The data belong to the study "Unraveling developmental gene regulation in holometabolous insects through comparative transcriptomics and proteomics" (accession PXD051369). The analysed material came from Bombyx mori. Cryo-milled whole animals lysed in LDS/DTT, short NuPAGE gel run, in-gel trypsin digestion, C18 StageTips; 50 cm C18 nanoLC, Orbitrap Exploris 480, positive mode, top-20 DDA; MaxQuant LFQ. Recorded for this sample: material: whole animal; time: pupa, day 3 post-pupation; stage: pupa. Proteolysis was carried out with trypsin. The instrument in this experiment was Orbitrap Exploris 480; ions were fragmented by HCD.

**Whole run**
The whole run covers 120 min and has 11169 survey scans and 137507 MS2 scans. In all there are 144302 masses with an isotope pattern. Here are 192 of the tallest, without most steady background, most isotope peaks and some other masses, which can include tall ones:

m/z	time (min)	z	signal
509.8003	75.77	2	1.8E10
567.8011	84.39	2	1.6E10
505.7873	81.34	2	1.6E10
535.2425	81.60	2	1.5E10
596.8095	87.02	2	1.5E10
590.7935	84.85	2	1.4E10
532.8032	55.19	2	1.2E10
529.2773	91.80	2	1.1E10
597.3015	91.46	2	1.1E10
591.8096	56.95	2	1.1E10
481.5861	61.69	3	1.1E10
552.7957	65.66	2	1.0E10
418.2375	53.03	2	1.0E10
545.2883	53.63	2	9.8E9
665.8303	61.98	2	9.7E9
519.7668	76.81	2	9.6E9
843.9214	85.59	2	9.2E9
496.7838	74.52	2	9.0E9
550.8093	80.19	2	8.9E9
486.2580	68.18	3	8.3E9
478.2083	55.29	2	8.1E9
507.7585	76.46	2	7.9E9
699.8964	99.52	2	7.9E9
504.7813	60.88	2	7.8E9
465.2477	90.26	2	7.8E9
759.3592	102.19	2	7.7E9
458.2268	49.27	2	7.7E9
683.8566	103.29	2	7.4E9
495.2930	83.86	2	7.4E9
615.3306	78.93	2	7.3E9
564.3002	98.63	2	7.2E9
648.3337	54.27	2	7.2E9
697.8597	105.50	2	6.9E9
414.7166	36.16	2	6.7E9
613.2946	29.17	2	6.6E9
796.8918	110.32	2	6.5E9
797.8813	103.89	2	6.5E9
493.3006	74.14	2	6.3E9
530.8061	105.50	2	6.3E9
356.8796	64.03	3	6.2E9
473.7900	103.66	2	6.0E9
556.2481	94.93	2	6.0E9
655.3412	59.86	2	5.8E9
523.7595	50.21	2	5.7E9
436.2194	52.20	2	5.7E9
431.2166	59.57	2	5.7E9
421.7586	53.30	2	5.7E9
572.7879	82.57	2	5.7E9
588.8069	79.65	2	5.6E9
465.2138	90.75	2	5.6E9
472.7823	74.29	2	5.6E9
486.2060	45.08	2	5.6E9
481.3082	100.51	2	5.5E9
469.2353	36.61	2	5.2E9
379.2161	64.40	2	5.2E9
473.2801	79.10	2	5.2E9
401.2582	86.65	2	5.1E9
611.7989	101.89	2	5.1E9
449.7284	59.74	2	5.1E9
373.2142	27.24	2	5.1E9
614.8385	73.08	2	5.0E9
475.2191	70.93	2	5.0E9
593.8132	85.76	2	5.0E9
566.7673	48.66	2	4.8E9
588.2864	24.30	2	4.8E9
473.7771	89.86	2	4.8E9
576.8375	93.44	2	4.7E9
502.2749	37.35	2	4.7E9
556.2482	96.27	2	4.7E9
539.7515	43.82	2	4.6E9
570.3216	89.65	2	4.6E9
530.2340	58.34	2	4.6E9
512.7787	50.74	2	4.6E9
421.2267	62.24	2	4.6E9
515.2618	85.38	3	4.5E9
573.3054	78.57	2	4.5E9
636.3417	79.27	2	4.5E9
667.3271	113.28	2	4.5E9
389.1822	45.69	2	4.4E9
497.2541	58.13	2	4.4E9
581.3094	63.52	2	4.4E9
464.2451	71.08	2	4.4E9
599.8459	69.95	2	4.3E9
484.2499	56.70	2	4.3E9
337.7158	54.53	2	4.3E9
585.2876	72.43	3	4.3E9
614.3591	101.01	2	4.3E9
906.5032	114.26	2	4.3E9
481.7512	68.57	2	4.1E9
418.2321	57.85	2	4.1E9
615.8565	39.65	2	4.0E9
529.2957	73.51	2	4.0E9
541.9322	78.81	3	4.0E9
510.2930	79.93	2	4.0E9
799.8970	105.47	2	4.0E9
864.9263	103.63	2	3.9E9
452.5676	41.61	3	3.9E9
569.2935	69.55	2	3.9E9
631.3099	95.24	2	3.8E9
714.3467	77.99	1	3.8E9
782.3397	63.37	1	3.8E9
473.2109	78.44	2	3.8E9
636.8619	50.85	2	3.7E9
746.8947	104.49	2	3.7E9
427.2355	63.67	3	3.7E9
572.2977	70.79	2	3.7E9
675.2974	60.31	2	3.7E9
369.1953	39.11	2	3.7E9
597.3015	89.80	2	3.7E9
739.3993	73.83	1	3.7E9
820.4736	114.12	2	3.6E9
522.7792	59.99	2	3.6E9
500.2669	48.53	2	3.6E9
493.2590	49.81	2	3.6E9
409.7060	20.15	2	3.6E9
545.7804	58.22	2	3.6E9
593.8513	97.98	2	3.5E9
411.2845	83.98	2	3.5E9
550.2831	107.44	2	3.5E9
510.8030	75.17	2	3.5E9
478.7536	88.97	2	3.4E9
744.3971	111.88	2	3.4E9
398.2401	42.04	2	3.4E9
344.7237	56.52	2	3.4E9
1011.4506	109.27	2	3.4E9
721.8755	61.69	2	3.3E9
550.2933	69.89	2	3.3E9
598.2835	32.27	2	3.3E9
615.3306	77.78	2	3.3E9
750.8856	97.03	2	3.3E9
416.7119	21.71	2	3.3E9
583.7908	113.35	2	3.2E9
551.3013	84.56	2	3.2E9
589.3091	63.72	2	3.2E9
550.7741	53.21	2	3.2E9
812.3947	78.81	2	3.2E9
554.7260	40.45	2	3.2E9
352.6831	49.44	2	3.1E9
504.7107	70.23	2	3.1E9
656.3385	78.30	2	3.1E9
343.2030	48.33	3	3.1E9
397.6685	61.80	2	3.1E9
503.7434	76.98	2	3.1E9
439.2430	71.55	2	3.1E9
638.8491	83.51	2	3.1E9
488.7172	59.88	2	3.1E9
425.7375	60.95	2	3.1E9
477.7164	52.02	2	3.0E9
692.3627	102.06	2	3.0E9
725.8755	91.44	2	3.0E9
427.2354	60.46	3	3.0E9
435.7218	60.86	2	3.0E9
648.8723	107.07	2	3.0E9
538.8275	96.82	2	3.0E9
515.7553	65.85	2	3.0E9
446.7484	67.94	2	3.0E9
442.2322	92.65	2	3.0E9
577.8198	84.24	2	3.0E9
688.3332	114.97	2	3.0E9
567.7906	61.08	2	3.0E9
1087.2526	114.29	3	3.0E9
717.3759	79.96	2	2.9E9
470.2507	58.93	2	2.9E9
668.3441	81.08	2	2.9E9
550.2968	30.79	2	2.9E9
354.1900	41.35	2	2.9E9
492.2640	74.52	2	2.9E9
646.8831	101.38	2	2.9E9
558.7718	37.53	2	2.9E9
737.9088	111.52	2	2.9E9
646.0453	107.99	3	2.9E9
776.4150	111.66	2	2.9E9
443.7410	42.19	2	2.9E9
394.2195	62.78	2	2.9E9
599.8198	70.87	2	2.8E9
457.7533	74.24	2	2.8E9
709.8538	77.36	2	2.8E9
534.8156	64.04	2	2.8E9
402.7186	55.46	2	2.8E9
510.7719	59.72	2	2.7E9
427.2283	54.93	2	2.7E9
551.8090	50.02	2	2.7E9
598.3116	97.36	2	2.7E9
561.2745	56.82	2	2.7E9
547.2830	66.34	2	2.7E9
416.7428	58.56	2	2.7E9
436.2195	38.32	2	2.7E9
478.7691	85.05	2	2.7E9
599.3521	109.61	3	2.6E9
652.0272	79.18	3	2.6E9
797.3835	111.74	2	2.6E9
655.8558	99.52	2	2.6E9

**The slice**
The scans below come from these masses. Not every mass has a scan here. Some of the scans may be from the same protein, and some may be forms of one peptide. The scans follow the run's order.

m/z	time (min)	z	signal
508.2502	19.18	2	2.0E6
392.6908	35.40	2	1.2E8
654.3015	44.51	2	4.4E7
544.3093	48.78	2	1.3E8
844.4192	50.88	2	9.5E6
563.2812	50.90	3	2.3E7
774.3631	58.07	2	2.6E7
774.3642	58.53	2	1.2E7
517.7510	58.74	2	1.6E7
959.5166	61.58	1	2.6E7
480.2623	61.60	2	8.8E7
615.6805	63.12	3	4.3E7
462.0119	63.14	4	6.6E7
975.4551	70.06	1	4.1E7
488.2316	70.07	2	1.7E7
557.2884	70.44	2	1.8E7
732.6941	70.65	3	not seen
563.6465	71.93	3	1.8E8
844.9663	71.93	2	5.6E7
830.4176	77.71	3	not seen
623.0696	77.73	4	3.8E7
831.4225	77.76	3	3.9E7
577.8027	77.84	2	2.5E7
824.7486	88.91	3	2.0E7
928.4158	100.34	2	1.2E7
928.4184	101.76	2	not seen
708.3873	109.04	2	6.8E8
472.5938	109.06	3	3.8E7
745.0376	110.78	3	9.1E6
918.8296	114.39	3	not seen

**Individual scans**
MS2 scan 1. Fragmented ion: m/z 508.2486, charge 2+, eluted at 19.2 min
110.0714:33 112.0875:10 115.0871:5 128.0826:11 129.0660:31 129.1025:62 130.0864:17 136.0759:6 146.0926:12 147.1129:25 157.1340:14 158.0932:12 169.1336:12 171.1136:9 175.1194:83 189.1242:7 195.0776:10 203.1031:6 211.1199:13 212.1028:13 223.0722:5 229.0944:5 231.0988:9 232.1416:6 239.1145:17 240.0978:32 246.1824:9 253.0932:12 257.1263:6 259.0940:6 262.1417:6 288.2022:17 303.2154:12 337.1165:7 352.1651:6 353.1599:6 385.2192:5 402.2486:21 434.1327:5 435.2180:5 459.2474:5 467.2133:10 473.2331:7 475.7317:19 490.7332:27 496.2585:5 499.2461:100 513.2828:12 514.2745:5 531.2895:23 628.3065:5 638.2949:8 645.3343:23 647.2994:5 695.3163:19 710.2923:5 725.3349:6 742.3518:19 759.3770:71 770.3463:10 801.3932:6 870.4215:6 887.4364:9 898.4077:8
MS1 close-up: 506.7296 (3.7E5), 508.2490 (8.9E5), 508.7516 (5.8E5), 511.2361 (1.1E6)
Sequence: QQNNENLR
Confidence in the match: almost certain, 98%
Not ruled out: none close
Identified fragments:
imm. R-NH3 112.0875
y1-NH3 158.0932
y1 175.1194
internal NN 229.0944
b2-H2O 239.1145
b2-NH3 240.0978
b2 257.1263
y2 288.2022
b3-H2O 353.1599
y3-NH3 385.2192
y3 402.2486
y7-H2O²⁺ 435.2180
parent-H2O²⁺ 499.2461
y4-H2O 513.2828
y4 531.2895
y5-NH3 628.3065
y5 645.3343
b6-H2O 710.2923
y6-NH3 742.3518
y6 759.3770
y7 887.4364

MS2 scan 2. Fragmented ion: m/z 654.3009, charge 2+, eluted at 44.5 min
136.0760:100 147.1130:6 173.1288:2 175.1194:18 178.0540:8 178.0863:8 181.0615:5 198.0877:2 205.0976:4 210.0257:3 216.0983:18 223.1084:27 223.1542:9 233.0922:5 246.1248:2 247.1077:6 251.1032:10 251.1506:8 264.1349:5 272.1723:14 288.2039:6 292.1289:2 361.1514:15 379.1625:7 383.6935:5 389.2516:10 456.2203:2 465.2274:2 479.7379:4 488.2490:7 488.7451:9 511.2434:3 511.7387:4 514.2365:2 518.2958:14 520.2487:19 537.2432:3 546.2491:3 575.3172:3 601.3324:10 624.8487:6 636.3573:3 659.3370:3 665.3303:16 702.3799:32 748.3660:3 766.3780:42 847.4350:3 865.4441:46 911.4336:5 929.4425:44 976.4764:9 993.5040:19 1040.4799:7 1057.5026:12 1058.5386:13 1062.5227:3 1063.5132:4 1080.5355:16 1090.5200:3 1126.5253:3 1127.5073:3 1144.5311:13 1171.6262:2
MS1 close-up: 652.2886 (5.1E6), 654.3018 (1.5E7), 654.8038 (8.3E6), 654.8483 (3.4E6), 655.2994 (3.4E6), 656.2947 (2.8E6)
Sequence: YSQYTM(+15.99)ETLR
Confidence in the match: almost certain, 99%
Not ruled out: none close
Identified fragments:
imm. Y 136.0760
y1 175.1194
internal SQ-H2O 198.0877
internal SQ 216.0983
a2 223.1084
b2-H2O 233.0922
b2 251.1032
internal QY-CO 264.1349
y2 288.2039
internal QY 292.1289
b3-H2O 361.1514
b3 379.1625
y6²⁺ 383.6935
y3 389.2516
y7-H2O²⁺ 456.2203
y7²⁺ 465.2274
y4 518.2958
y8-H2O²⁺ 520.2487
y5-CH4SO 601.3324
y5 665.3303
y6-CH4SO 702.3799
y6-H2O 748.3660
y6 766.3780
y7-CH4SO 865.4441
y7-H2O 911.4336
y7 929.4425
y8-CH4SO 993.5040
y8-NH3 1040.4799
y8 1057.5026
y9-CH4SO 1080.5355
y9-H2O 1126.5253
y9-NH3 1127.5073
y9 1144.5311

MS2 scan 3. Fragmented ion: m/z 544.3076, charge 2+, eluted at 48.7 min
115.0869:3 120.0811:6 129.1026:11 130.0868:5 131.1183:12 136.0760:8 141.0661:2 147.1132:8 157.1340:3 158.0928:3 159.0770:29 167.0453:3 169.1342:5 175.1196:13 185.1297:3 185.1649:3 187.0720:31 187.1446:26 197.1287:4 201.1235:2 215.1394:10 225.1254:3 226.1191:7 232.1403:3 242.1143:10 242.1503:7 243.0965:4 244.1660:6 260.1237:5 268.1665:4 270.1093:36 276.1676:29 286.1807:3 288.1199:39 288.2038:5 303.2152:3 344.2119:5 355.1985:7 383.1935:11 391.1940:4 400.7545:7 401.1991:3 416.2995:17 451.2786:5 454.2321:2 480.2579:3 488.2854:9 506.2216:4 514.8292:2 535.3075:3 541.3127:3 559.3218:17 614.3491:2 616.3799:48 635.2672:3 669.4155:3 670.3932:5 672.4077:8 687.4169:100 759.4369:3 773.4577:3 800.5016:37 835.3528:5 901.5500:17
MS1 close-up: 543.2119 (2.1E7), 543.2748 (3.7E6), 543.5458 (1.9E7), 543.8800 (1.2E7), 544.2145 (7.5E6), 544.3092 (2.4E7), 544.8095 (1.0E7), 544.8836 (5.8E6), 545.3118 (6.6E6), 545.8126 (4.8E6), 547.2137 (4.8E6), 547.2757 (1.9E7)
Sequence: DATLAAELRK
Confidence in the match: almost certain, 99%
Not ruled out: none close
Identified fragments:
y1-H2O 129.1026
y1-NH3 130.0868
y1 147.1132
internal LA-CO 157.1340
a2 159.0770
internal LA 185.1297
b2 187.0720
internal TL-CO 187.1446
internal TL-H2O 197.1287
internal TL 215.1394
a3 260.1237
b3-H2O 270.1093
b3 288.1199
y2 303.2152
y6²⁺ 344.2119
b4-H2O 383.1935
y7²⁺ 400.7545
y3 416.2995
y8²⁺ 451.2786
b5-H2O 454.2321
parent-H2O²⁺ 535.3075
y5 616.3799
y6-NH3 670.3932
y6 687.4169
y7 800.5016
y8 901.5500

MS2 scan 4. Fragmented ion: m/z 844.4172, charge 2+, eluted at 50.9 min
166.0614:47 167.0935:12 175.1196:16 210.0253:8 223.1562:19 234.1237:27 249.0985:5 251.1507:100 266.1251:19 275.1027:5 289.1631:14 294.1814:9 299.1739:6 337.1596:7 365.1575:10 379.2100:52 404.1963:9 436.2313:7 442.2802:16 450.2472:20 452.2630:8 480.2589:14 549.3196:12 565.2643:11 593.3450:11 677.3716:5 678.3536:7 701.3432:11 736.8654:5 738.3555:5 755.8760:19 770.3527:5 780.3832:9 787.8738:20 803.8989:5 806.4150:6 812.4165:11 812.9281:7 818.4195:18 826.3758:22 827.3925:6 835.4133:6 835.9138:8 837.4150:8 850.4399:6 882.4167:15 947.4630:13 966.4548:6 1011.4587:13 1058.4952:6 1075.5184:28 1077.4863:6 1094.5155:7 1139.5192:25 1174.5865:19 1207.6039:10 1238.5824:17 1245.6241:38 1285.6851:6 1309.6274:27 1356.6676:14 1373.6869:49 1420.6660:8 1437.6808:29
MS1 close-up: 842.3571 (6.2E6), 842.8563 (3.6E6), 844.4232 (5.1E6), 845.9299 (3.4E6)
Sequence: IHQAVQEGM(+15.99)IFENR
Confidence in the match: almost certain, 99%
Not ruled out: none close
Identified fragments:
y1 175.1196
a2 223.1562
b2 251.1507
internal HQ 266.1251
y2 289.1631
internal QAV 299.1739
b3 379.2100
internal HQAV 436.2313
b4 450.2472
b5 549.3196
b6 677.3716
y5 678.3536
y13-CH4SO²⁺ 755.8760
y13²⁺ 787.8738
b7 806.4150
parent-CH4SO²⁺ 812.4165
y7-CH4SO 818.4195
parent-H2O²⁺ 835.4133
parent-H2O²⁺ iso1 835.9138
y7 882.4167
y8-CH4SO 947.4630
y8 1011.4587
y9-CH4SO 1075.5184
y9 1139.5192
y10-CH4SO 1174.5865
y10 1238.5824
y11-CH4SO 1245.6241
y11 1309.6274
y12-CH4SO 1373.6869
y12-NH3 1420.6660
y12 1437.6808

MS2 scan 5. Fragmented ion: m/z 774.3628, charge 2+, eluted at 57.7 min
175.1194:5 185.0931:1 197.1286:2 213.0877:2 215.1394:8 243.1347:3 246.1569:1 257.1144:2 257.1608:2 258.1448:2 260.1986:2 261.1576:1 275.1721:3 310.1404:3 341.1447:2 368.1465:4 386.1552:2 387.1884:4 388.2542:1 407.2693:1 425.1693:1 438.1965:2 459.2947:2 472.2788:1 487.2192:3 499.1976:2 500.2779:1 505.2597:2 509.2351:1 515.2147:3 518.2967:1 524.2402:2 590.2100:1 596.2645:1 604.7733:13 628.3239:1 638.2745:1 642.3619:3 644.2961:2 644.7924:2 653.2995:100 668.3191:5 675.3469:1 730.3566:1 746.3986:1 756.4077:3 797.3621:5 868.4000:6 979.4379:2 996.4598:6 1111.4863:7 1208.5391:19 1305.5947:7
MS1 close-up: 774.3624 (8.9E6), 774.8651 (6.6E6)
Sequence: ELPPDQAEYC(+57.02)VAR
Confidence in the match: almost certain, 99%
Not ruled out: none close
Identified fragments:
y1 175.1194
internal PD-CO 185.0931
internal PD 213.0877
a2 215.1394
b2 243.1347
y2 246.1569
internal PPD 310.1404
internal PDQ 341.1447
internal PPDQ 438.1965
y4 505.2597
internal PPDQA 509.2351
y10-NH3²⁺ 596.2645
y10²⁺ 604.7733
y11-H2O²⁺ 644.2961
y11-NH3²⁺ 644.7924
y11²⁺ 653.2995
y5 668.3191
y6 797.3621
y7 868.4000
y8-NH3 979.4379
y8 996.4598
y9 1111.4863
y10 1208.5391
y11 1305.5947

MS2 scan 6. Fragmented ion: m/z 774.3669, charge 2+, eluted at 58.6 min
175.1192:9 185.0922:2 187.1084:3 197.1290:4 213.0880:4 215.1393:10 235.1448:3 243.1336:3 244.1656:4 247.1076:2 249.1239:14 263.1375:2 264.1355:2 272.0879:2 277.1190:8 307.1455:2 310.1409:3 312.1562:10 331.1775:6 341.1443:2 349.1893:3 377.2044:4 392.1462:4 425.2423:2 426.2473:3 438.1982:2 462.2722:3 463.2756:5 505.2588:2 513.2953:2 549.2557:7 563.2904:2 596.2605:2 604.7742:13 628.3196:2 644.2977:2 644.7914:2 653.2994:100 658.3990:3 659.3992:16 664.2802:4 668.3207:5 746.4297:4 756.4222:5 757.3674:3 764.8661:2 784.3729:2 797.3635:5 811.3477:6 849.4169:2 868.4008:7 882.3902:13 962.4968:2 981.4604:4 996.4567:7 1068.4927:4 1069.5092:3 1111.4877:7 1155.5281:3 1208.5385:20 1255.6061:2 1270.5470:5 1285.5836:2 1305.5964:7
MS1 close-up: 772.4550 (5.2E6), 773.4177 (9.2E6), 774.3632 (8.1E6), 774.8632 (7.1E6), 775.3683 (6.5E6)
The same precursor as scan 5. Recurring here: that scan's y6, y7, y8, y9, y10, y10²⁺, y11 and y11²⁺.
Sequence: ELPPDQAEYC(+57.02)VAR
Confidence in the match: highly likely, 90%
Not ruled out: none close
Identified fragments:
y1 175.1192
internal PD-CO 185.0922
internal PD 213.0880
a2 215.1393
b2 243.1336
internal PPD 310.1409
internal PDQ 341.1443
internal PPDQ 438.1982
y4 505.2588
y10-NH3²⁺ 596.2605
y10²⁺ 604.7742
y11-H2O²⁺ 644.2977
y11-NH3²⁺ 644.7914
y11²⁺ 653.2994
y5 668.3207
y6 797.3635
y7 868.4008
y8 996.4567
y9 1111.4877
y10 1208.5385
y11 1305.5964
Probably mixed in: FEDSSVAFDGDTEK (2+, m/z 773.83): b2 277.1190, y3 377.2044, b3 392.1462, y5 549.2557, y6 664.2802, y7 811.3477, y8 882.3902, y9 981.4604, y10 1068.4927, y12 1270.5470

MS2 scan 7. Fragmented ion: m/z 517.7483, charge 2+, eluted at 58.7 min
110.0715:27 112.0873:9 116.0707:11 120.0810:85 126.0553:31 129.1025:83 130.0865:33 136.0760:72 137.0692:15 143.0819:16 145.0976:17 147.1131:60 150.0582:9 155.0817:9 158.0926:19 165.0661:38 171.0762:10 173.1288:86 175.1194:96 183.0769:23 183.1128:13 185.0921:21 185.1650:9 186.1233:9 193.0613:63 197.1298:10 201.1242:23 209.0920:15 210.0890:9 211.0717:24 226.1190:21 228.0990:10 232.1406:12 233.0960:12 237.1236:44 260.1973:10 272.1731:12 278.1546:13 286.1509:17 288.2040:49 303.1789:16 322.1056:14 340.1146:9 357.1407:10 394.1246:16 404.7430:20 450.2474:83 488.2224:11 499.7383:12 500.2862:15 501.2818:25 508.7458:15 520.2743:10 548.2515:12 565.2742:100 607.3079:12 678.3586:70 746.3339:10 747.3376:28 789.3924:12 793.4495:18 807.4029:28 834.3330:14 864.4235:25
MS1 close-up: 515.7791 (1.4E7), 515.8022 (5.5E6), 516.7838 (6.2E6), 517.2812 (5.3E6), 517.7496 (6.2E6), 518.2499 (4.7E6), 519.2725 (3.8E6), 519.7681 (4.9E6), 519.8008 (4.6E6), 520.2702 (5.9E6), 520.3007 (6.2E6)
Sequence: (+42.01)-QGELDFQR
Confidence in the match: highly likely, 85%
Not ruled out: none close
Identified fragments:
imm. R-NH3 112.0873
imm. F 120.0810
a1 143.0819
y1-NH3 158.0926
b1 171.0762
y1 175.1194
b2-H2O 210.0890
b2-NH3 211.0717
b2 228.0990
y2-NH3 286.1509
y2 303.1789
b3-NH3 340.1146
b3 357.1407
y3 450.2474
parent-H2O²⁺ 508.7458
y4-NH3 548.2515
y4 565.2742
y5 678.3586
y6-H2O 789.3924
y6 807.4029
y7 864.4235

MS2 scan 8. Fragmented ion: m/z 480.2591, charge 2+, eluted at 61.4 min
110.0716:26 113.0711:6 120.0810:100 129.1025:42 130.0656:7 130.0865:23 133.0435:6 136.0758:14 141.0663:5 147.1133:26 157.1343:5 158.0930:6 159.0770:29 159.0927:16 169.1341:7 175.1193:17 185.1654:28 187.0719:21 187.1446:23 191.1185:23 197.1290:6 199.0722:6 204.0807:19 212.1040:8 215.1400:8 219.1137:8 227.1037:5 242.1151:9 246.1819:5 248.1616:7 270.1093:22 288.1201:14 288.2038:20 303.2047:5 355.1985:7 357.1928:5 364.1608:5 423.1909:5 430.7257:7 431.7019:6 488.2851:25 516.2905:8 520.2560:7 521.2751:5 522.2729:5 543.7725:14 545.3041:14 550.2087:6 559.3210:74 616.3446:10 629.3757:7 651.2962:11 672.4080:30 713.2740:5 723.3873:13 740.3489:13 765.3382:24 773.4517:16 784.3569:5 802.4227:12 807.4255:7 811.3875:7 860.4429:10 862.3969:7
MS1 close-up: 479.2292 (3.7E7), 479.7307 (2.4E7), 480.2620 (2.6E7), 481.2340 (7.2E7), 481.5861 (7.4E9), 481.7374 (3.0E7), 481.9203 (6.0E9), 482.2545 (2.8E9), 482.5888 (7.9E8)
Compared with scan 3, this peptide measures about 128.10 Da lighter. The peaks in common include that scan's b2 and b3. Moved by the same mass: that scan's y2 to 175.1193 (y1 here), y3 to 288.2038 (y2 here), y5 to 488.2851 (y4 here), y6 to 559.3210 (y5 here), y7 to 672.4080 (y6 here).
Sequence: DATLAAELR
Confidence in the match: highly likely, 90%
Not ruled out: none close
Identified fragments:
y1-NH3 158.0930
a2 159.0770
y1 175.1193
b2 187.0719
b3-H2O 270.1093
b3 288.1201
y2 288.2038
y4 488.2851
y5 559.3210
y6 672.4080
y7 773.4517

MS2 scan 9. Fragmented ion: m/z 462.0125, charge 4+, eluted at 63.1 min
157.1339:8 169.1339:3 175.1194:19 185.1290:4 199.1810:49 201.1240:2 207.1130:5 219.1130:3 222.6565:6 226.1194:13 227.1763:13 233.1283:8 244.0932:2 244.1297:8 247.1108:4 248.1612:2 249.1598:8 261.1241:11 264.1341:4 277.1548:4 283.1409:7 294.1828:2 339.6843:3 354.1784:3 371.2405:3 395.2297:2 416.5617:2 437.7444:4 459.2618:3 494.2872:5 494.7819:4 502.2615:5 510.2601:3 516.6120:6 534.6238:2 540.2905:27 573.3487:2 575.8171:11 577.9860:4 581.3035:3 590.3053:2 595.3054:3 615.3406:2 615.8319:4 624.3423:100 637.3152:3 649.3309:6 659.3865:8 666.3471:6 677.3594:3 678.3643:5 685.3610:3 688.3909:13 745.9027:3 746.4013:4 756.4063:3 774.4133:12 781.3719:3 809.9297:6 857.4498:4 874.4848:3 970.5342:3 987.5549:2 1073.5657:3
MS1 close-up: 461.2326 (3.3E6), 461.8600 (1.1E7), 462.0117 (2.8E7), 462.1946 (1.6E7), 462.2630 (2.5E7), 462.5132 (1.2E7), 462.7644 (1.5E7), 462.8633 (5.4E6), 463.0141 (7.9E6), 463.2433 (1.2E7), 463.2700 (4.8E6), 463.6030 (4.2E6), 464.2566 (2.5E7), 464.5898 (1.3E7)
Sequence: ILAGDKPYITAEELRR
Confidence in the match: almost certain, 99%
Not ruled out: none close
Identified fragments:
internal LA-CO 157.1339
y1 175.1194
internal LA 185.1290
a2 199.1810
y3²⁺ 222.6565
b2 227.1763
internal PY-CO 233.1283
internal AGD 244.0932
internal DK 244.1297
internal YI-CO 249.1598
internal PY 261.1241
internal YI 277.1548
y10³⁺ 416.5617
y7²⁺ 437.7444
y11³⁺ 459.2618
y8²⁺ 494.2872
y13³⁺ 516.6120
y14³⁺ 540.2905
y4 573.3487
y9²⁺ 575.8171
y15³⁺ 577.9860
y10-H2O²⁺ 615.3406
y10-NH3²⁺ 615.8319
y10²⁺ 624.3423
y5-NH3 685.3610
y11²⁺ 688.3909
y12²⁺ 745.9027
y12²⁺ iso1 746.4013
y6-NH3 756.4063
y13²⁺ 774.4133
y14²⁺ 809.9297
y7-NH3 857.4498
y7 874.4848
y8-NH3 970.5342
y8 987.5549

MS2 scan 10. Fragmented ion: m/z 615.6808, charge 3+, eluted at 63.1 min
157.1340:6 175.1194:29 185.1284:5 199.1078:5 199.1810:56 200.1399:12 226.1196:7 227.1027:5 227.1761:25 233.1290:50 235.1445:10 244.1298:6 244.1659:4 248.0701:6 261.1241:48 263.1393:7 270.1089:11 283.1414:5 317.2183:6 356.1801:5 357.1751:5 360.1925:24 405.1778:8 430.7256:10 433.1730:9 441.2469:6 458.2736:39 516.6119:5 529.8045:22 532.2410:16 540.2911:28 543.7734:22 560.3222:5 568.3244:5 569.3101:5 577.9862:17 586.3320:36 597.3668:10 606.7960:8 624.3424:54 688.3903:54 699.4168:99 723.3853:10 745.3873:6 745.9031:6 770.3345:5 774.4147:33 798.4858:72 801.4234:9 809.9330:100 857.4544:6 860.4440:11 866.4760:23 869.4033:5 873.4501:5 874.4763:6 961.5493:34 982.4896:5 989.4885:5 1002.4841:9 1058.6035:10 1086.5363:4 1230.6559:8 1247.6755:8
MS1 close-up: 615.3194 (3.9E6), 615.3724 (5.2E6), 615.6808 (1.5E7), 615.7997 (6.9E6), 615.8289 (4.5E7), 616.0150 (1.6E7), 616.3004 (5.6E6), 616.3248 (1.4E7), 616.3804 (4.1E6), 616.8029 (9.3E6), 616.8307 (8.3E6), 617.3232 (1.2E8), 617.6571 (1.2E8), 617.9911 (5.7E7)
The same neutral mass as scan 9, at another charge and at about the same time. Shared peaks include scan 9's y10²⁺, y11²⁺, y12²⁺, y13²⁺, y13³⁺, y14²⁺, y14³⁺ and y15³⁺.
Sequence: ILAGDKPYITAEELRR
Confidence in the match: almost certain, 99%
Not ruled out: none close
Identified fragments:
y1 175.1194
a2 199.1810
b2 227.1761
y13³⁺ 516.6119
y14³⁺ 540.2911
y15³⁺ 577.9862
y10²⁺ 624.3424
y11²⁺ 688.3903
y12²⁺ 745.9031
y13²⁺ 774.4147
y14-NH3²⁺ 801.4234
y14²⁺ 809.9330
y7-NH3 857.4544
y15²⁺ 866.4760
y7 874.4763
y10-NH3 1230.6559
y10 1247.6755
Probably mixed in: NIEQELEQAR (2+, m/z 615.31): b3 357.1751, y6 745.3873, y7 873.4501, y8 1002.4841

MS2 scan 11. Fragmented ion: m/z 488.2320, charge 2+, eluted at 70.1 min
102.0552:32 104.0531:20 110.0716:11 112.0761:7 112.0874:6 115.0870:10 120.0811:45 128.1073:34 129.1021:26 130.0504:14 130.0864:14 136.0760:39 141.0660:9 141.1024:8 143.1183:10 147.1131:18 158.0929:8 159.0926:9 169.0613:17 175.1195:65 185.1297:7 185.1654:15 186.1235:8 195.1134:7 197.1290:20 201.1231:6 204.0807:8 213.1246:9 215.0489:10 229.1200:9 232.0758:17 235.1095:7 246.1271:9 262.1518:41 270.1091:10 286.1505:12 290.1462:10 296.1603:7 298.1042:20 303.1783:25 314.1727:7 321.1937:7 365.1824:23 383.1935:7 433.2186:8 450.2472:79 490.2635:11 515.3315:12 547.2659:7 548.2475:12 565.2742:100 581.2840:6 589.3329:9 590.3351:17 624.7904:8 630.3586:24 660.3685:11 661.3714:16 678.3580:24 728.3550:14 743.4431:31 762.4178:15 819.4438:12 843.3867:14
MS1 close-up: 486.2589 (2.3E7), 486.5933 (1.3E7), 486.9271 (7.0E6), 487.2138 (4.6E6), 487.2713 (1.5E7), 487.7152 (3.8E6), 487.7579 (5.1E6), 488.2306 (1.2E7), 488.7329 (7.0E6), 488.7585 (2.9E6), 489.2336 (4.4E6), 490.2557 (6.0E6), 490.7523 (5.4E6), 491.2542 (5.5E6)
Compared with scan 7, the neutral mass is about 59.03 Da lighter. The peaks in common include that scan's y1, y2, y3, y4 and y5. Moved by the same mass: scan 7's b2 to 169.0613, b3 to 298.1042.
Sequence: (-17.03)-QGELDFQR
Confidence in the match: almost certain, 99%
Not ruled out: none close
Identified fragments:
imm. E 102.0552
imm. R-NH3 112.0874
imm. F 120.0811
a2 141.0660
y1-NH3 158.0929
b2 169.0613
y1 175.1195
a3 270.1091
y2-NH3 286.1505
b3 298.1042
y2 303.1783
y3-NH3 433.2186
y3 450.2472
y4-H2O 547.2659
y4-NH3 548.2475
y4 565.2742
y5 678.3580

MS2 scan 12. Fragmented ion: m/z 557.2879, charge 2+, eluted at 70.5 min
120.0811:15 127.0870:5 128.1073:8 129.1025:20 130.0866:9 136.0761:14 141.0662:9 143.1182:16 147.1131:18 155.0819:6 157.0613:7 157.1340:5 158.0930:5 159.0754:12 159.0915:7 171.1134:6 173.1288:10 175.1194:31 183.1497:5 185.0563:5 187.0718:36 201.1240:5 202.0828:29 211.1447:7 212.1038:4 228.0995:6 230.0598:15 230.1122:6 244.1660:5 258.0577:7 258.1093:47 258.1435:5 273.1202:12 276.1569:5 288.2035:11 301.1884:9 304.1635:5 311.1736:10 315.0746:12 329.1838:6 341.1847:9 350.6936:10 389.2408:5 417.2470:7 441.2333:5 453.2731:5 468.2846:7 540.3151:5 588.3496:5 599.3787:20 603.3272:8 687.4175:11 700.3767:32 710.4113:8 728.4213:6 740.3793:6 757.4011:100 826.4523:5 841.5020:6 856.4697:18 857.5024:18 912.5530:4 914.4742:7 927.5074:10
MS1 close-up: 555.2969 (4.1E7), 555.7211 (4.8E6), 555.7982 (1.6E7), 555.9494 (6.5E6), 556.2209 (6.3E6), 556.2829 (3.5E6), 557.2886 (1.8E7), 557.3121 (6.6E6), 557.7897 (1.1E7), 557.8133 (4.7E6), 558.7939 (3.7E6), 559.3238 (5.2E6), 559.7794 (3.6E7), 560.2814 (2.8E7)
Sequence: AN(+0.98)AVGPWIER
Confidence in the match: almost certain, 98%
Not ruled out: none close
Identified fragments:
internal GP-CO 127.0870
internal AV-CO 143.1182
internal GP 155.0819
y1-NH3 158.0930
a2 159.0754
imm. W 159.0915
internal AV 171.1134
y1 175.1194
b2 187.0718
a3 230.1122
b3 258.1093
y2 304.1635
y5²⁺ 350.6936
y3 417.2470
y4 603.3272
y5 700.3767
y6-NH3 740.3793
y6 757.4011
y7 856.4697
y8 927.5074

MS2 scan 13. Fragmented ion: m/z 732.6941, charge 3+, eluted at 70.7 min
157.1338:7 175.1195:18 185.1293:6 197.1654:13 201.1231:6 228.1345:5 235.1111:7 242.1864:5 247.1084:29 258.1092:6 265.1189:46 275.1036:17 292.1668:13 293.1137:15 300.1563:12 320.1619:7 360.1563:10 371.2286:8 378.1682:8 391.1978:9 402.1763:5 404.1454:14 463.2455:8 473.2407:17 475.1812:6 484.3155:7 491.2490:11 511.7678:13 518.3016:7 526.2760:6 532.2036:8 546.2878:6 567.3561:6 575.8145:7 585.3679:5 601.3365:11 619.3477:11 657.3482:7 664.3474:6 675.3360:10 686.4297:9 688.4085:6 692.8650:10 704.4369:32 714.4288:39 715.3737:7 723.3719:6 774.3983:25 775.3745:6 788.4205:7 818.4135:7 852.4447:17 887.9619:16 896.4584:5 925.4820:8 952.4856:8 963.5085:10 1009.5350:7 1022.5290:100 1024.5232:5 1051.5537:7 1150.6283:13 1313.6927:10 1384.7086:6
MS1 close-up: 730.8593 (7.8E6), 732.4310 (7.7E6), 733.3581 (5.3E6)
Sequence: EYEAGVYAYKPHIEELER
Confidence in the match: almost certain, 99%
Not ruled out: none close
Identified fragments:
y1 175.1195
internal AGV 228.1345
internal EAG 258.1092
a2 265.1189
b2-H2O 275.1036
internal YK 292.1668
b2 293.1137
internal GVY 320.1619
internal AGVY 391.1978
b3-H2O 404.1454
y7²⁺ 463.2455
b4-H2O 475.1812
y8²⁺ 511.7678
internal YKPH 526.2760
b5-H2O 532.2036
y4 546.2878
y9²⁺ 575.8145
y10²⁺ 657.3482
y5 675.3360
y11²⁺ 692.8650
y12²⁺ 774.3983
y6 788.4205
y14²⁺ 852.4447
y15²⁺ 887.9619
y7 925.4820
y16²⁺ 952.4856
y8 1022.5290
y9 1150.6283
y10 1313.6927
y11 1384.7086

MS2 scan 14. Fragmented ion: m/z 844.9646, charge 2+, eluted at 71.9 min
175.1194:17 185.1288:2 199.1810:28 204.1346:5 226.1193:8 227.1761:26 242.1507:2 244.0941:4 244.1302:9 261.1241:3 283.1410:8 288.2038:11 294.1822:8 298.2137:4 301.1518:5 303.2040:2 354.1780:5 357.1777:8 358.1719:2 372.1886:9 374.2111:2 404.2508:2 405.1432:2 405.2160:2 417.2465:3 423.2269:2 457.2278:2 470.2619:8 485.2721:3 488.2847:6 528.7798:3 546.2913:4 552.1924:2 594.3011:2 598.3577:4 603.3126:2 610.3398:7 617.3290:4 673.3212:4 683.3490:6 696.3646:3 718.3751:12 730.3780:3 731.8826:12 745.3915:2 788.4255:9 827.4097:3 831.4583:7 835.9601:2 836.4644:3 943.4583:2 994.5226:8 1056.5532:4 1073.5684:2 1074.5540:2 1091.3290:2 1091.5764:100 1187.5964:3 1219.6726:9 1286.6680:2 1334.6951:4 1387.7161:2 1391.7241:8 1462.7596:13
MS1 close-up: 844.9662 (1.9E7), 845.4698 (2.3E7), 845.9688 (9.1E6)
Compared with scan 10, this peptide measures about 156.11 Da lighter. Shared peaks include that scan's b2 and y1. Moved by the same mass, divided by the ion's charge: that scan's y7 to 718.3751 (y6 here), y10 to 1091.5764 (y9 here), y11²⁺ to 610.3398 (y10²⁺ here), y13²⁺ to 696.3646 (y12²⁺ here), y14²⁺ to 731.8826 (y13²⁺ here).
Sequence: ILAGDKPYITAEELR
Confidence in the match: almost certain, 99%
Not ruled out: none close
Identified fragments:
y1 175.1194
internal LA 185.1288
a2 199.1810
b2 227.1761
internal LAG 242.1507
internal AGD 244.0941
internal DK 244.1302
internal PY 261.1241
y2 288.2038
b3 298.2137
internal GDK 301.1518
internal LAGD 357.1777
internal AGDK 372.1886
internal PYI 374.2111
y3 417.2465
b5 470.2619
y4 546.2913
b6 598.3577
y10²⁺ 610.3398
y5 617.3290
y12²⁺ 696.3646
y6 718.3751
y13²⁺ 731.8826
y14²⁺ 788.4255
y7 831.4583
parent-H2O²⁺ 835.9601
parent-H2O²⁺ iso1 836.4644
y8 994.5226
y9-H2O 1073.5684
y9-NH3 1074.5540
y9 1091.5764
y10 1219.6726
y11 1334.6951
y12 1391.7241
y13 1462.7596

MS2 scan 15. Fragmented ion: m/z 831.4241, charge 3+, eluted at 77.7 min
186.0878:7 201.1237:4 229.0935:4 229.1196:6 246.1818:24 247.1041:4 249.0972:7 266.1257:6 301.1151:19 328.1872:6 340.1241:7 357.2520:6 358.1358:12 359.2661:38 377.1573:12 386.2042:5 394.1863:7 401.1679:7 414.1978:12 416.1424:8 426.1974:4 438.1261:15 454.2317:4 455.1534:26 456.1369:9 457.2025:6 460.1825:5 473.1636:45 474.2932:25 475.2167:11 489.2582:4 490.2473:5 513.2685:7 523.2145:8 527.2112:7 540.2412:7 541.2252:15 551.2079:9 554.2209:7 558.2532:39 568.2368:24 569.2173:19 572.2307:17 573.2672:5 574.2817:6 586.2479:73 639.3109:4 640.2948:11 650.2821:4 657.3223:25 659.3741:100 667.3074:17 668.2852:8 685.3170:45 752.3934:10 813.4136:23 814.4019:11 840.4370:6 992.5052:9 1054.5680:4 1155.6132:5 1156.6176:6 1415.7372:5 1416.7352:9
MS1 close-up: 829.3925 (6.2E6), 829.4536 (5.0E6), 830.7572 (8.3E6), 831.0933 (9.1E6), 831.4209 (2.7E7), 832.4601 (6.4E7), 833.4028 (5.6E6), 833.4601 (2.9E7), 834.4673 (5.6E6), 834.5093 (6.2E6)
Sequence: QHQIPGGLEN(+0.98)PYTTLTAHELNR via the M+2 peak
Confidence in the match: about even, 45%
Not ruled out: QHQIPGGLENPYTTLTAHELNR via the M+3 peak (about even, 40%)
Identified fragments (best match):
b2-NH3 249.0972
b2 266.1257
b3-NH3 377.1573
b3 394.1863
b4-H2O 489.2582
b4-NH3 490.2473
y7 840.4370
y18²⁺ 992.5052
y9 1054.5680
y10 1155.6132
y10 iso1 1156.6176
y12 1415.7372
y12 iso1 1416.7352

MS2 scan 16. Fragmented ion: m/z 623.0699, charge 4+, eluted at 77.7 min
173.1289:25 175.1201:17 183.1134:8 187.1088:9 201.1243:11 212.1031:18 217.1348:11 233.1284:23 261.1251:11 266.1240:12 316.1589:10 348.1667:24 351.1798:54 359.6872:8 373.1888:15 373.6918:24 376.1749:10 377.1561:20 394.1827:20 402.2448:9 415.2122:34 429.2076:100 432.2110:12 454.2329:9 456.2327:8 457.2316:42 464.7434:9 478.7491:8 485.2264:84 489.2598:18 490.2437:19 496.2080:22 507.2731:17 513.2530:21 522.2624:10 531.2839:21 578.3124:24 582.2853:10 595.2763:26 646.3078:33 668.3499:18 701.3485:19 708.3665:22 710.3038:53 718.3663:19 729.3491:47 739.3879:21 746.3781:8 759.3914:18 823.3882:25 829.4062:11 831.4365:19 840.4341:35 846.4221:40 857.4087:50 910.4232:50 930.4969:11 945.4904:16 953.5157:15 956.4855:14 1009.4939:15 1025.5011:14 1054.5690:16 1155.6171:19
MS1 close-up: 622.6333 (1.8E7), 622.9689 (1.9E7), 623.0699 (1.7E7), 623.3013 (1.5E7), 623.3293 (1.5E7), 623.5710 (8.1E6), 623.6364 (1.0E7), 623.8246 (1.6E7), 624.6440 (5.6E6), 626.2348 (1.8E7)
Sequence: QHQIPGGLENPYTTLTAHELNR
Confidence in the match: almost certain, 99%
Not ruled out: none close
Identified fragments:
y1 175.1201
internal PGG 212.1031
b2 266.1240
b7²⁺ 359.6872
b3-H2O 376.1749
b3-NH3 377.1561
b3 394.1827
y3 402.2448
internal LENP 454.2329
b4-H2O 489.2598
b4-NH3 490.2437
b4 507.2731
y4 531.2839
y10²⁺ 578.3124
y5 668.3499
b7-NH3 701.3485
y12²⁺ 708.3665
b7 718.3663
y6 739.3879
b8 831.4365
y7 840.4341
y8 953.5157
y9 1054.5690
y10 1155.6171

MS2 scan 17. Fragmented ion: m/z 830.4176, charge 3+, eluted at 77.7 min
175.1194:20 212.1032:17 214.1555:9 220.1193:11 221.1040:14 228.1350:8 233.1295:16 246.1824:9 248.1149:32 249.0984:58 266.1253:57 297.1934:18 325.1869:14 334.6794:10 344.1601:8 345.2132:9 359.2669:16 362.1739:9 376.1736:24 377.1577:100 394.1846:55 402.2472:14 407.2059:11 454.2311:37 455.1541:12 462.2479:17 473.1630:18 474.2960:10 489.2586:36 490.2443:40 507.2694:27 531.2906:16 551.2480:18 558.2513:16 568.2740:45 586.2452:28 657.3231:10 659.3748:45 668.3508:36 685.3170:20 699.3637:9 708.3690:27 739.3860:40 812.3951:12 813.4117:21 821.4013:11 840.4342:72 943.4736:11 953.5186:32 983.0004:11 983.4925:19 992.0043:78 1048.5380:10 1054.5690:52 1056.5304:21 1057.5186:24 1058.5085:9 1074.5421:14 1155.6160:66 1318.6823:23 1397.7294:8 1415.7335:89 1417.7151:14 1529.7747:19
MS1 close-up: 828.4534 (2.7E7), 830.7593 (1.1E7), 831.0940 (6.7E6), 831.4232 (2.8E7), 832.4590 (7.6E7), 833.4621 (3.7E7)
The same neutral mass as scan 16, in a different charge state and at about the same time. The peaks in common include that scan's y4, y5, y6, y7, y8, y9, y10 and y12²⁺.
Sequence: QHQIPGGLENPYTTLTAHELNR
Confidence in the match: highly likely, 90%
Not ruled out: none close
Identified fragments:
y1 175.1194
internal NP 212.1032
internal LN 228.1350
b2-H2O 248.1149
b2-NH3 249.0984
b2 266.1253
internal IPGG 325.1869
y5²⁺ 334.6794
internal PYT-H2O 344.1601
internal PYT 362.1739
b3-H2O 376.1736
b3-NH3 377.1577
b3 394.1846
y3 402.2472
internal LENP 454.2311
b4-H2O 489.2586
b4-NH3 490.2443
b4 507.2694
y4 531.2906
internal PGGLEN 568.2740
y5 668.3508
y12-H2O²⁺ 699.3637
y12²⁺ 708.3690
y6 739.3860
y14-NH3²⁺ 821.4013
y7 840.4342
y17²⁺ 943.4736
y8 953.5186
y18-H2O²⁺ 983.0004
y18-NH3²⁺ 983.4925
y18²⁺ 992.0043
y19²⁺ 1048.5380
y9 1054.5690
b10-H2O 1056.5304
b10-NH3 1057.5186
b10 1074.5421
y10 1155.6160
y11 1318.6823
y12-H2O 1397.7294
y12 1415.7335
y13 1529.7747

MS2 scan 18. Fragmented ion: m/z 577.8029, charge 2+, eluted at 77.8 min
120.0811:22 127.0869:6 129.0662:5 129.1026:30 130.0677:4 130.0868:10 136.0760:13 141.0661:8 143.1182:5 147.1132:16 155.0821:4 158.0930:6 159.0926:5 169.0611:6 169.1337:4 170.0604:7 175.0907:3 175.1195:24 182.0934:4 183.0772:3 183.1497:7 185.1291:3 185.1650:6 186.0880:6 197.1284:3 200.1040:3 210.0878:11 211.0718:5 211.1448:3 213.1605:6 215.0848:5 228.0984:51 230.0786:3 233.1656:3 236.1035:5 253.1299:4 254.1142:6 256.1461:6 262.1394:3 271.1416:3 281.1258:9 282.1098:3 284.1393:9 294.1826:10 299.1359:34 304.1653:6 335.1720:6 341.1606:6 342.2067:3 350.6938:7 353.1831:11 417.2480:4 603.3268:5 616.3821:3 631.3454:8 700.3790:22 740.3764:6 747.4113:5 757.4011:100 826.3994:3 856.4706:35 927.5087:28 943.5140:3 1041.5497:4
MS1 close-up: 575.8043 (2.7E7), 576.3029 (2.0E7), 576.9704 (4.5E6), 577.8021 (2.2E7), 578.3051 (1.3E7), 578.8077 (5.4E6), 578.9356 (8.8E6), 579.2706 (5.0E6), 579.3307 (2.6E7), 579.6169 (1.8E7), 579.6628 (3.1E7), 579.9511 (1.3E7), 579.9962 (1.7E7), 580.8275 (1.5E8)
Relative to scan 12, this peptide measures about 41.03 Da heavier. Recurring here: scan 12's y2, y3, y4, y5, y5²⁺, y6, y7 and y8. Shifted by that mass: scan 12's b2 to 228.0984, b3 to 299.1359.
Sequence: (+42.01)-ANAVGPWIER
Confidence in the match: more likely than not, 75%
Not ruled out: none close
Identified fragments:
internal GP-CO 127.0869
internal GP 155.0821
y1-NH3 158.0930
imm. W 159.0926
y1 175.1195
internal NA 186.0880
a2 200.1040
b2-H2O 210.0878
b2-NH3 211.0718
b2 228.0984
internal PW-CO 256.1461
a3 271.1416
b3-H2O 281.1258
b3-NH3 282.1098
internal PW 284.1393
b3 299.1359
y2 304.1653
internal GPW 341.1606
y5²⁺ 350.6938
y3 417.2480
y4 603.3268
y5 700.3790
y6-NH3 740.3764
y6 757.4011
y7 856.4706
y8 927.5087
y9 1041.5497

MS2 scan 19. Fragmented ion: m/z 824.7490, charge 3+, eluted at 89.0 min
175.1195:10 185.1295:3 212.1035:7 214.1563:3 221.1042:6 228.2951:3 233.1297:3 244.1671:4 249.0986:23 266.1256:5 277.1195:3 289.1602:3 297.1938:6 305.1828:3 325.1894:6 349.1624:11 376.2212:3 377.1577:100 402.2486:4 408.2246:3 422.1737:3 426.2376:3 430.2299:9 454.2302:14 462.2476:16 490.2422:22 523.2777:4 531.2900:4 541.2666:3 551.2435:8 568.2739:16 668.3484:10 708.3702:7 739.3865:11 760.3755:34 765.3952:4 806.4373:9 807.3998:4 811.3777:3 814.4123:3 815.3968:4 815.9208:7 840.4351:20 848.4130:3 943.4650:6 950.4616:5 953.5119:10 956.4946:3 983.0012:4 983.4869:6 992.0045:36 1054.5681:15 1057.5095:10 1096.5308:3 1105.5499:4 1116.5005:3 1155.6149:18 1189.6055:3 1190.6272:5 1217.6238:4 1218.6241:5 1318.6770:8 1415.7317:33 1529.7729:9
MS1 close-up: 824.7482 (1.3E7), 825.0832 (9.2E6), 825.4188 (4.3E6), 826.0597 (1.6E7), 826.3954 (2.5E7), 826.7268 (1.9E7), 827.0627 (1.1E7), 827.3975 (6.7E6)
Relative to scan 17, this peptide measures about 17.01 Da lighter. Recurring here: that scan's y8, y9, y10, y11, y12, y12²⁺, y13 and y18²⁺.
Sequence: (-17.03)-QHQIPGGLENPYTTLTAHELNR
Confidence in the match: almost certain, 99%
Not ruled out: none close
Identified fragments:
y1 175.1195
internal NP 212.1035
a2 221.1042
b2 249.0986
internal HQ 266.1256
y2 289.1602
internal IPGG 325.1894
a3 349.1624
b3 377.1577
y3 402.2486
internal LENP 454.2302
a4 462.2476
b4 490.2422
y4 531.2900
internal PGGLEN 568.2739
y5 668.3484
y12²⁺ 708.3702
y6 739.3865
y13²⁺ 765.3952
y7 840.4351
b9 943.4650
y8 953.5119
y18-H2O²⁺ 983.0012
y18-NH3²⁺ 983.4869
y18²⁺ 992.0045
y9 1054.5681
b10 1057.5095
y10 1155.6149
y11 1318.6770
y12 1415.7317
y13 1529.7729

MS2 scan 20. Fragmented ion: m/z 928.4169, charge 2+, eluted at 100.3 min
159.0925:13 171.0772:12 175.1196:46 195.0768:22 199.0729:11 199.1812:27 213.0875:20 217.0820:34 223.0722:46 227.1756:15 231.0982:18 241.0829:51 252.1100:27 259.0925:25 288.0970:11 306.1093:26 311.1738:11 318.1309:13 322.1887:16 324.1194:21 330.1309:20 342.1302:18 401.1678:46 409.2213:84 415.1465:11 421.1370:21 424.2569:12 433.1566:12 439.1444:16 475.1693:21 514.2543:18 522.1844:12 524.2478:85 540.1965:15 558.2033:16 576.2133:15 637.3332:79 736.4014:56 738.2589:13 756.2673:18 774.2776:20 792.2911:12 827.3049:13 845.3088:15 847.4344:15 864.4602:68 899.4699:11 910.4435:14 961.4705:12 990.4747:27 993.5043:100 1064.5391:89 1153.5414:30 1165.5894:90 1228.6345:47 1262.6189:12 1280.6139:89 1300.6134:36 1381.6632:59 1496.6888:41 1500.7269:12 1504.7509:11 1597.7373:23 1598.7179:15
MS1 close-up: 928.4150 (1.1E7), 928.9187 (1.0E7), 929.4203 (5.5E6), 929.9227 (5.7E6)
Sequence: (+42.01)-ESTDTDTAEQVIDSFR
Confidence in the match: highly likely, 85%
Not ruled out: none close
Identified fragments:
y1 175.1196
internal TD-H2O 199.0729
internal TD 217.0820
a2 231.0982
b2-H2O 241.0829
b2 259.0925
internal TDT 318.1309
y2 322.1887
b3-H2O 342.1302
y3 409.2213
internal TDTD 433.1566
b4 475.1693
y4 524.2478
b5-H2O 558.2033
b5 576.2133
y5 637.3332
y6 736.4014
b7-H2O 774.2776
b7 792.2911
y7-NH3 847.4344
y7 864.4602
y8 993.5043
y9 1064.5391
y10 1165.5894
y11 1280.6139
y12 1381.6632
y13 1496.6888
y14 1597.7373

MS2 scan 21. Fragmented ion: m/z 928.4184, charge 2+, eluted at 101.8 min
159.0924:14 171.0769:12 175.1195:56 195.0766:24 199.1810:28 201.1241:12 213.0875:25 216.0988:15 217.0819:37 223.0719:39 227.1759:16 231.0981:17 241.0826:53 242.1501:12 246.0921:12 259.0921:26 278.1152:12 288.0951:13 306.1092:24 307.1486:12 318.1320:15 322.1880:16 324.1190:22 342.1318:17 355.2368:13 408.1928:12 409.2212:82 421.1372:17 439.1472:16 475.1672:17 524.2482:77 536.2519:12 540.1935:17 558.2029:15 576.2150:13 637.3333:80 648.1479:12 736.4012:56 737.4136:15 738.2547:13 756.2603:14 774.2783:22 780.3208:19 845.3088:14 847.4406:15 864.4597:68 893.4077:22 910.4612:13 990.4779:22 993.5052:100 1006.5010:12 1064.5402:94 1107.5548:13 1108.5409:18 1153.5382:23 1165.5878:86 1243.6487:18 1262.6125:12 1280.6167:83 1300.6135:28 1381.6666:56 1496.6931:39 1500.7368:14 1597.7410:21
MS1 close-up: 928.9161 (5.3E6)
The same precursor as scan 20. The peaks in common include that scan's y7, y8, y9, y10, y11, y12, y13 and y14.
Sequence: (+42.01)-ESTDTDTAEQVIDSFR
Confidence in the match: highly likely, 85%
Not ruled out: none close
Identified fragments:
y1 175.1195
internal TD 217.0819
a2 231.0981
b2-H2O 241.0826
b2 259.0921
internal TDT 318.1320
y2 322.1880
b3-H2O 342.1318
y3 409.2212
b4 475.1672
y4 524.2482
b5-H2O 558.2029
b5 576.2150
y5 637.3333
y6 736.4012
b7-H2O 774.2783
y7-NH3 847.4406
y7 864.4597
y8 993.5052
y9 1064.5402
y10 1165.5878
y11-H2O 1262.6125
y11 1280.6167
y12 1381.6666
y13 1496.6931
y14 1597.7410

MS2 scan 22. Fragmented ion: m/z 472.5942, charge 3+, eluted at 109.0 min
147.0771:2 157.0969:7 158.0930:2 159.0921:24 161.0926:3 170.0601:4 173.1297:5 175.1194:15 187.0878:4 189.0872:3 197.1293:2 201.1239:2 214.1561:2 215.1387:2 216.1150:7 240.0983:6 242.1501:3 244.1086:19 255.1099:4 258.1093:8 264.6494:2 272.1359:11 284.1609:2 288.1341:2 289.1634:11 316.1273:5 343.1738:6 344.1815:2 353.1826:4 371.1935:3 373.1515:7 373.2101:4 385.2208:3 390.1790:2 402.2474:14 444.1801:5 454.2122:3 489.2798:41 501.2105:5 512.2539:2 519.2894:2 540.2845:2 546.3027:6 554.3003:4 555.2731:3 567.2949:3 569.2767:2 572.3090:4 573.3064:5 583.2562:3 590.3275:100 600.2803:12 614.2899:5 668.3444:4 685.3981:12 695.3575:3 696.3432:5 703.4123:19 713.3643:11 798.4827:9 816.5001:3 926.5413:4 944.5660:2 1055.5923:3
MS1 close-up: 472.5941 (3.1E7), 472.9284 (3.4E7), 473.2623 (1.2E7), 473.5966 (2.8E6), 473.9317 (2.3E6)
Sequence: VGWEQLLTSINR
Confidence in the match: almost certain, 99%
Not ruled out: none close
Identified fragments:
b2 157.0969
y1-NH3 158.0930
imm. W 159.0921
internal TS-CO 161.0926
internal SI-CO 173.1297
y1 175.1194
internal TS 189.0872
internal LT-H2O 197.1293
internal SI 201.1239
internal QL-CO 214.1561
internal LT 215.1387
internal GW-CO 216.1150
internal EQ-H2O 240.0983
internal QL 242.1501
internal GW 244.1086
internal EQ 258.1093
y2-NH3 272.1359
y2 289.1634
b3 343.1738
internal EQL-H2O 353.1826
internal EQL 371.1935
internal GWE 373.1515
y3-NH3 385.2208
y3 402.2474
b4-H2O 454.2122
y4 489.2798
internal GWEQ 501.2105
y5-NH3 573.3064
b5-NH3 583.2562
y5 590.3275
b5 600.2803
y6-H2O 685.3981
b6-H2O 695.3575
b6-NH3 696.3432
y6 703.4123
b6 713.3643
y7-H2O 798.4827
y7 816.5001
y8-H2O 926.5413
y9-H2O 1055.5923

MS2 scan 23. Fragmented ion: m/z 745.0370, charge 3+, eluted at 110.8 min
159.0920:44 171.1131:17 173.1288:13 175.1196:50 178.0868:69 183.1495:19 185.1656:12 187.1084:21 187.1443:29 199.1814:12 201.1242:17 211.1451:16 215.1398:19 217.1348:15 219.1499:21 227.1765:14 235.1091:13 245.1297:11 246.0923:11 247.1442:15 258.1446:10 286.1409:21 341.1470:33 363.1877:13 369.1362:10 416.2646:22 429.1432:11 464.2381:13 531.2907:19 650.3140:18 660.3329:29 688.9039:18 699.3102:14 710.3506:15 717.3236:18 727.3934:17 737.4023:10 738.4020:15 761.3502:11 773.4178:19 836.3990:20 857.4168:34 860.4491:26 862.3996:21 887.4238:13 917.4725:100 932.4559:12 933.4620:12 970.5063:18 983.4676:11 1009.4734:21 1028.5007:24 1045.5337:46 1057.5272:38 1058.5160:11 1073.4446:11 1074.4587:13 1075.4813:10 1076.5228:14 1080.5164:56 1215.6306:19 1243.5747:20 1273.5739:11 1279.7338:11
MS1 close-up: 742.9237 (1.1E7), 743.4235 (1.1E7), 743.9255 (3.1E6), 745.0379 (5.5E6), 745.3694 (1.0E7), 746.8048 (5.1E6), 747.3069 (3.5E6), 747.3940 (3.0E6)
Sequence: QMDAVTAIGMGLQGSLEDQLR
Confidence in the match: almost certain, 99%
Not ruled out: none close
Identified fragments:
y1 175.1196
internal GMG 246.0923
internal GSL 258.1446
internal DAV 286.1409
y3 416.2646
b4-NH3 429.1432
y4 531.2907
y5 660.3329
b7-H2O 699.3102
b7 717.3236
y6 773.4178
y7 860.4491
b9 887.4238
y8 917.4725
y9-NH3 1028.5007
y9 1045.5337
b11 1075.4813
y11 1215.6306

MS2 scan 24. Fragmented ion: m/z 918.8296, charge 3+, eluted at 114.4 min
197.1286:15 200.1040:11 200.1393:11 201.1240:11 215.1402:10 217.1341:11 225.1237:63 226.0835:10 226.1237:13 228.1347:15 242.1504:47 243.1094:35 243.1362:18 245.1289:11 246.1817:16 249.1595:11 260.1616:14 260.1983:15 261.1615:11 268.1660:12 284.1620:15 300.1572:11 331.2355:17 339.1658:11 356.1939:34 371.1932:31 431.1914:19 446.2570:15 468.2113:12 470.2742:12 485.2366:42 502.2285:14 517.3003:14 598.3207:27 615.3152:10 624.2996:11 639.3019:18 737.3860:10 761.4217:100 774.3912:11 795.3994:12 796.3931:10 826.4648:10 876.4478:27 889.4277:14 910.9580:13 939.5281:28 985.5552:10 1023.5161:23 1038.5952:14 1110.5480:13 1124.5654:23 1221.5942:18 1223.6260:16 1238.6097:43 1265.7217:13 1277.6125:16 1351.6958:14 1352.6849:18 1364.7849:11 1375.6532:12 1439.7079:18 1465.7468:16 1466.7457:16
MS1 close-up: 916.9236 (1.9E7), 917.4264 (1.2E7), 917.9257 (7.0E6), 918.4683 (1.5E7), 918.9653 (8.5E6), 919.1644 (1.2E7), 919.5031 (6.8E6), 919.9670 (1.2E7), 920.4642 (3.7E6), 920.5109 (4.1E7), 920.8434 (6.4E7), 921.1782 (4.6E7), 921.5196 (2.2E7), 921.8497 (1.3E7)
Sequence: ATLGEADKEYQAIVNLVHQVESIVK
Confidence in the match: highly likely, 90%
Not ruled out: none close
Identified fragments:
y4-NH3²⁺ 215.1402
y2 246.1817
b3-H2O 268.1660
y8²⁺ 470.2742
b12²⁺ 639.3019
y8 939.5281
y9 1038.5952
y11 1265.7217
b12 1277.6125
y12 1364.7849

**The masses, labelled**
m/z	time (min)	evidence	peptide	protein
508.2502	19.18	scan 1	QQNNENLR	Alpha-actinin, sarcomeric (A0A8R2HQU5)
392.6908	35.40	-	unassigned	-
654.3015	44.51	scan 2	YSQYTM(+15.99)ETLR	Alpha-actinin, sarcomeric (A0A8R2HQU5)
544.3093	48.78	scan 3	DATLAAELRK	Alpha-actinin, sarcomeric (A0A8R2HQU5)
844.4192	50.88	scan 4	IHQAVQEGM(+15.99)IFENR	Alpha-actinin, sarcomeric (A0A8R2HQU5)
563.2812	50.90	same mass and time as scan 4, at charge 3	IHQAVQEGM(+15.99)IFENR	Alpha-actinin, sarcomeric (A0A8R2HQU5)
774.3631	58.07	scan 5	ELPPDQAEYC(+57.02)VAR	Alpha-actinin, sarcomeric (A0A8R2HQU5)
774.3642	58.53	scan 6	ELPPDQAEYC(+57.02)VAR	Alpha-actinin, sarcomeric (A0A8R2HQU5)
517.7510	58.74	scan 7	(+42.01)-QGELDFQR	Alpha-actinin, sarcomeric (A0A8R2HQU5)
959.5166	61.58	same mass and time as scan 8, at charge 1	DATLAAELR	Alpha-actinin, sarcomeric (A0A8R2HQU5)
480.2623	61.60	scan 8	DATLAAELR	Alpha-actinin, sarcomeric (A0A8R2HQU5)
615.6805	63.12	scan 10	ILAGDKPYITAEELRR	Alpha-actinin, sarcomeric (A0A8R2HQU5)
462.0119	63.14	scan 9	ILAGDKPYITAEELRR	Alpha-actinin, sarcomeric (A0A8R2HQU5)
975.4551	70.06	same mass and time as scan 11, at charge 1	(-17.03)-QGELDFQR	Alpha-actinin, sarcomeric (A0A8R2HQU5)
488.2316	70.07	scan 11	(-17.03)-QGELDFQR	Alpha-actinin, sarcomeric (A0A8R2HQU5)
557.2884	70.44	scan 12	AN(+0.98)AVGPWIER	Alpha-actinin, sarcomeric (A0A8R2HQU5)
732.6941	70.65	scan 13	EYEAGVYAYKPHIEELER	Alpha-actinin, sarcomeric (A0A8R2HQU5)
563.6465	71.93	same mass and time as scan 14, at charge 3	ILAGDKPYITAEELR	Alpha-actinin, sarcomeric (A0A8R2HQU5)
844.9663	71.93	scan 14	ILAGDKPYITAEELR	Alpha-actinin, sarcomeric (A0A8R2HQU5)
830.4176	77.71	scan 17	QHQIPGGLENPYTTLTAHELNR	Alpha-actinin, sarcomeric (A0A8R2HQU5)
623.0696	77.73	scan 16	QHQIPGGLENPYTTLTAHELNR	Alpha-actinin, sarcomeric (A0A8R2HQU5)
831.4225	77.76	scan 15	QHQIPGGLEN(+0.98)PYTTLTAHELNR via the M+2 peak (uncertain)	Alpha-actinin, sarcomeric (A0A8R2HQU5)
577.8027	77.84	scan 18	(+42.01)-ANAVGPWIER (uncertain)	Alpha-actinin, sarcomeric (A0A8R2HQU5), if the peptide is right
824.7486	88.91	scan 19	(-17.03)-QHQIPGGLENPYTTLTAHELNR	Alpha-actinin, sarcomeric (A0A8R2HQU5)
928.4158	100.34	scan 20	(+42.01)-ESTDTDTAEQVIDSFR	Alpha-actinin, sarcomeric (A0A8R2HQU5)
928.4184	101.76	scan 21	(+42.01)-ESTDTDTAEQVIDSFR	Alpha-actinin, sarcomeric (A0A8R2HQU5)
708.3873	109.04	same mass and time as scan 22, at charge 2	VGWEQLLTSINR	Alpha-actinin, sarcomeric (A0A8R2HQU5)
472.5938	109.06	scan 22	VGWEQLLTSINR	Alpha-actinin, sarcomeric (A0A8R2HQU5)
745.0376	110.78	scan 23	QMDAVTAIGMGLQGSLEDQLR	Alpha-actinin, sarcomeric (A0A8R2HQU5)
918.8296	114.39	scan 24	ATLGEADKEYQAIVNLVHQVESIVK	Alpha-actinin, sarcomeric (A0A8R2HQU5)

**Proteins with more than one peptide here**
- Scans 1, 2, 3, 4, 5, 6, 7, 8, 9, 10, 11, 12, 13, 14, 15, 16, 17, 19, 20, 21, 22, 23 and 24: 16 peptides of Alpha-actinin, sarcomeric (A0A8R2HQU5). These scans cover residues 589-635, 648-665, 672-702, 706-759, 820-827 and 852-896 of its 925 residues. Scan 18 may belong here too.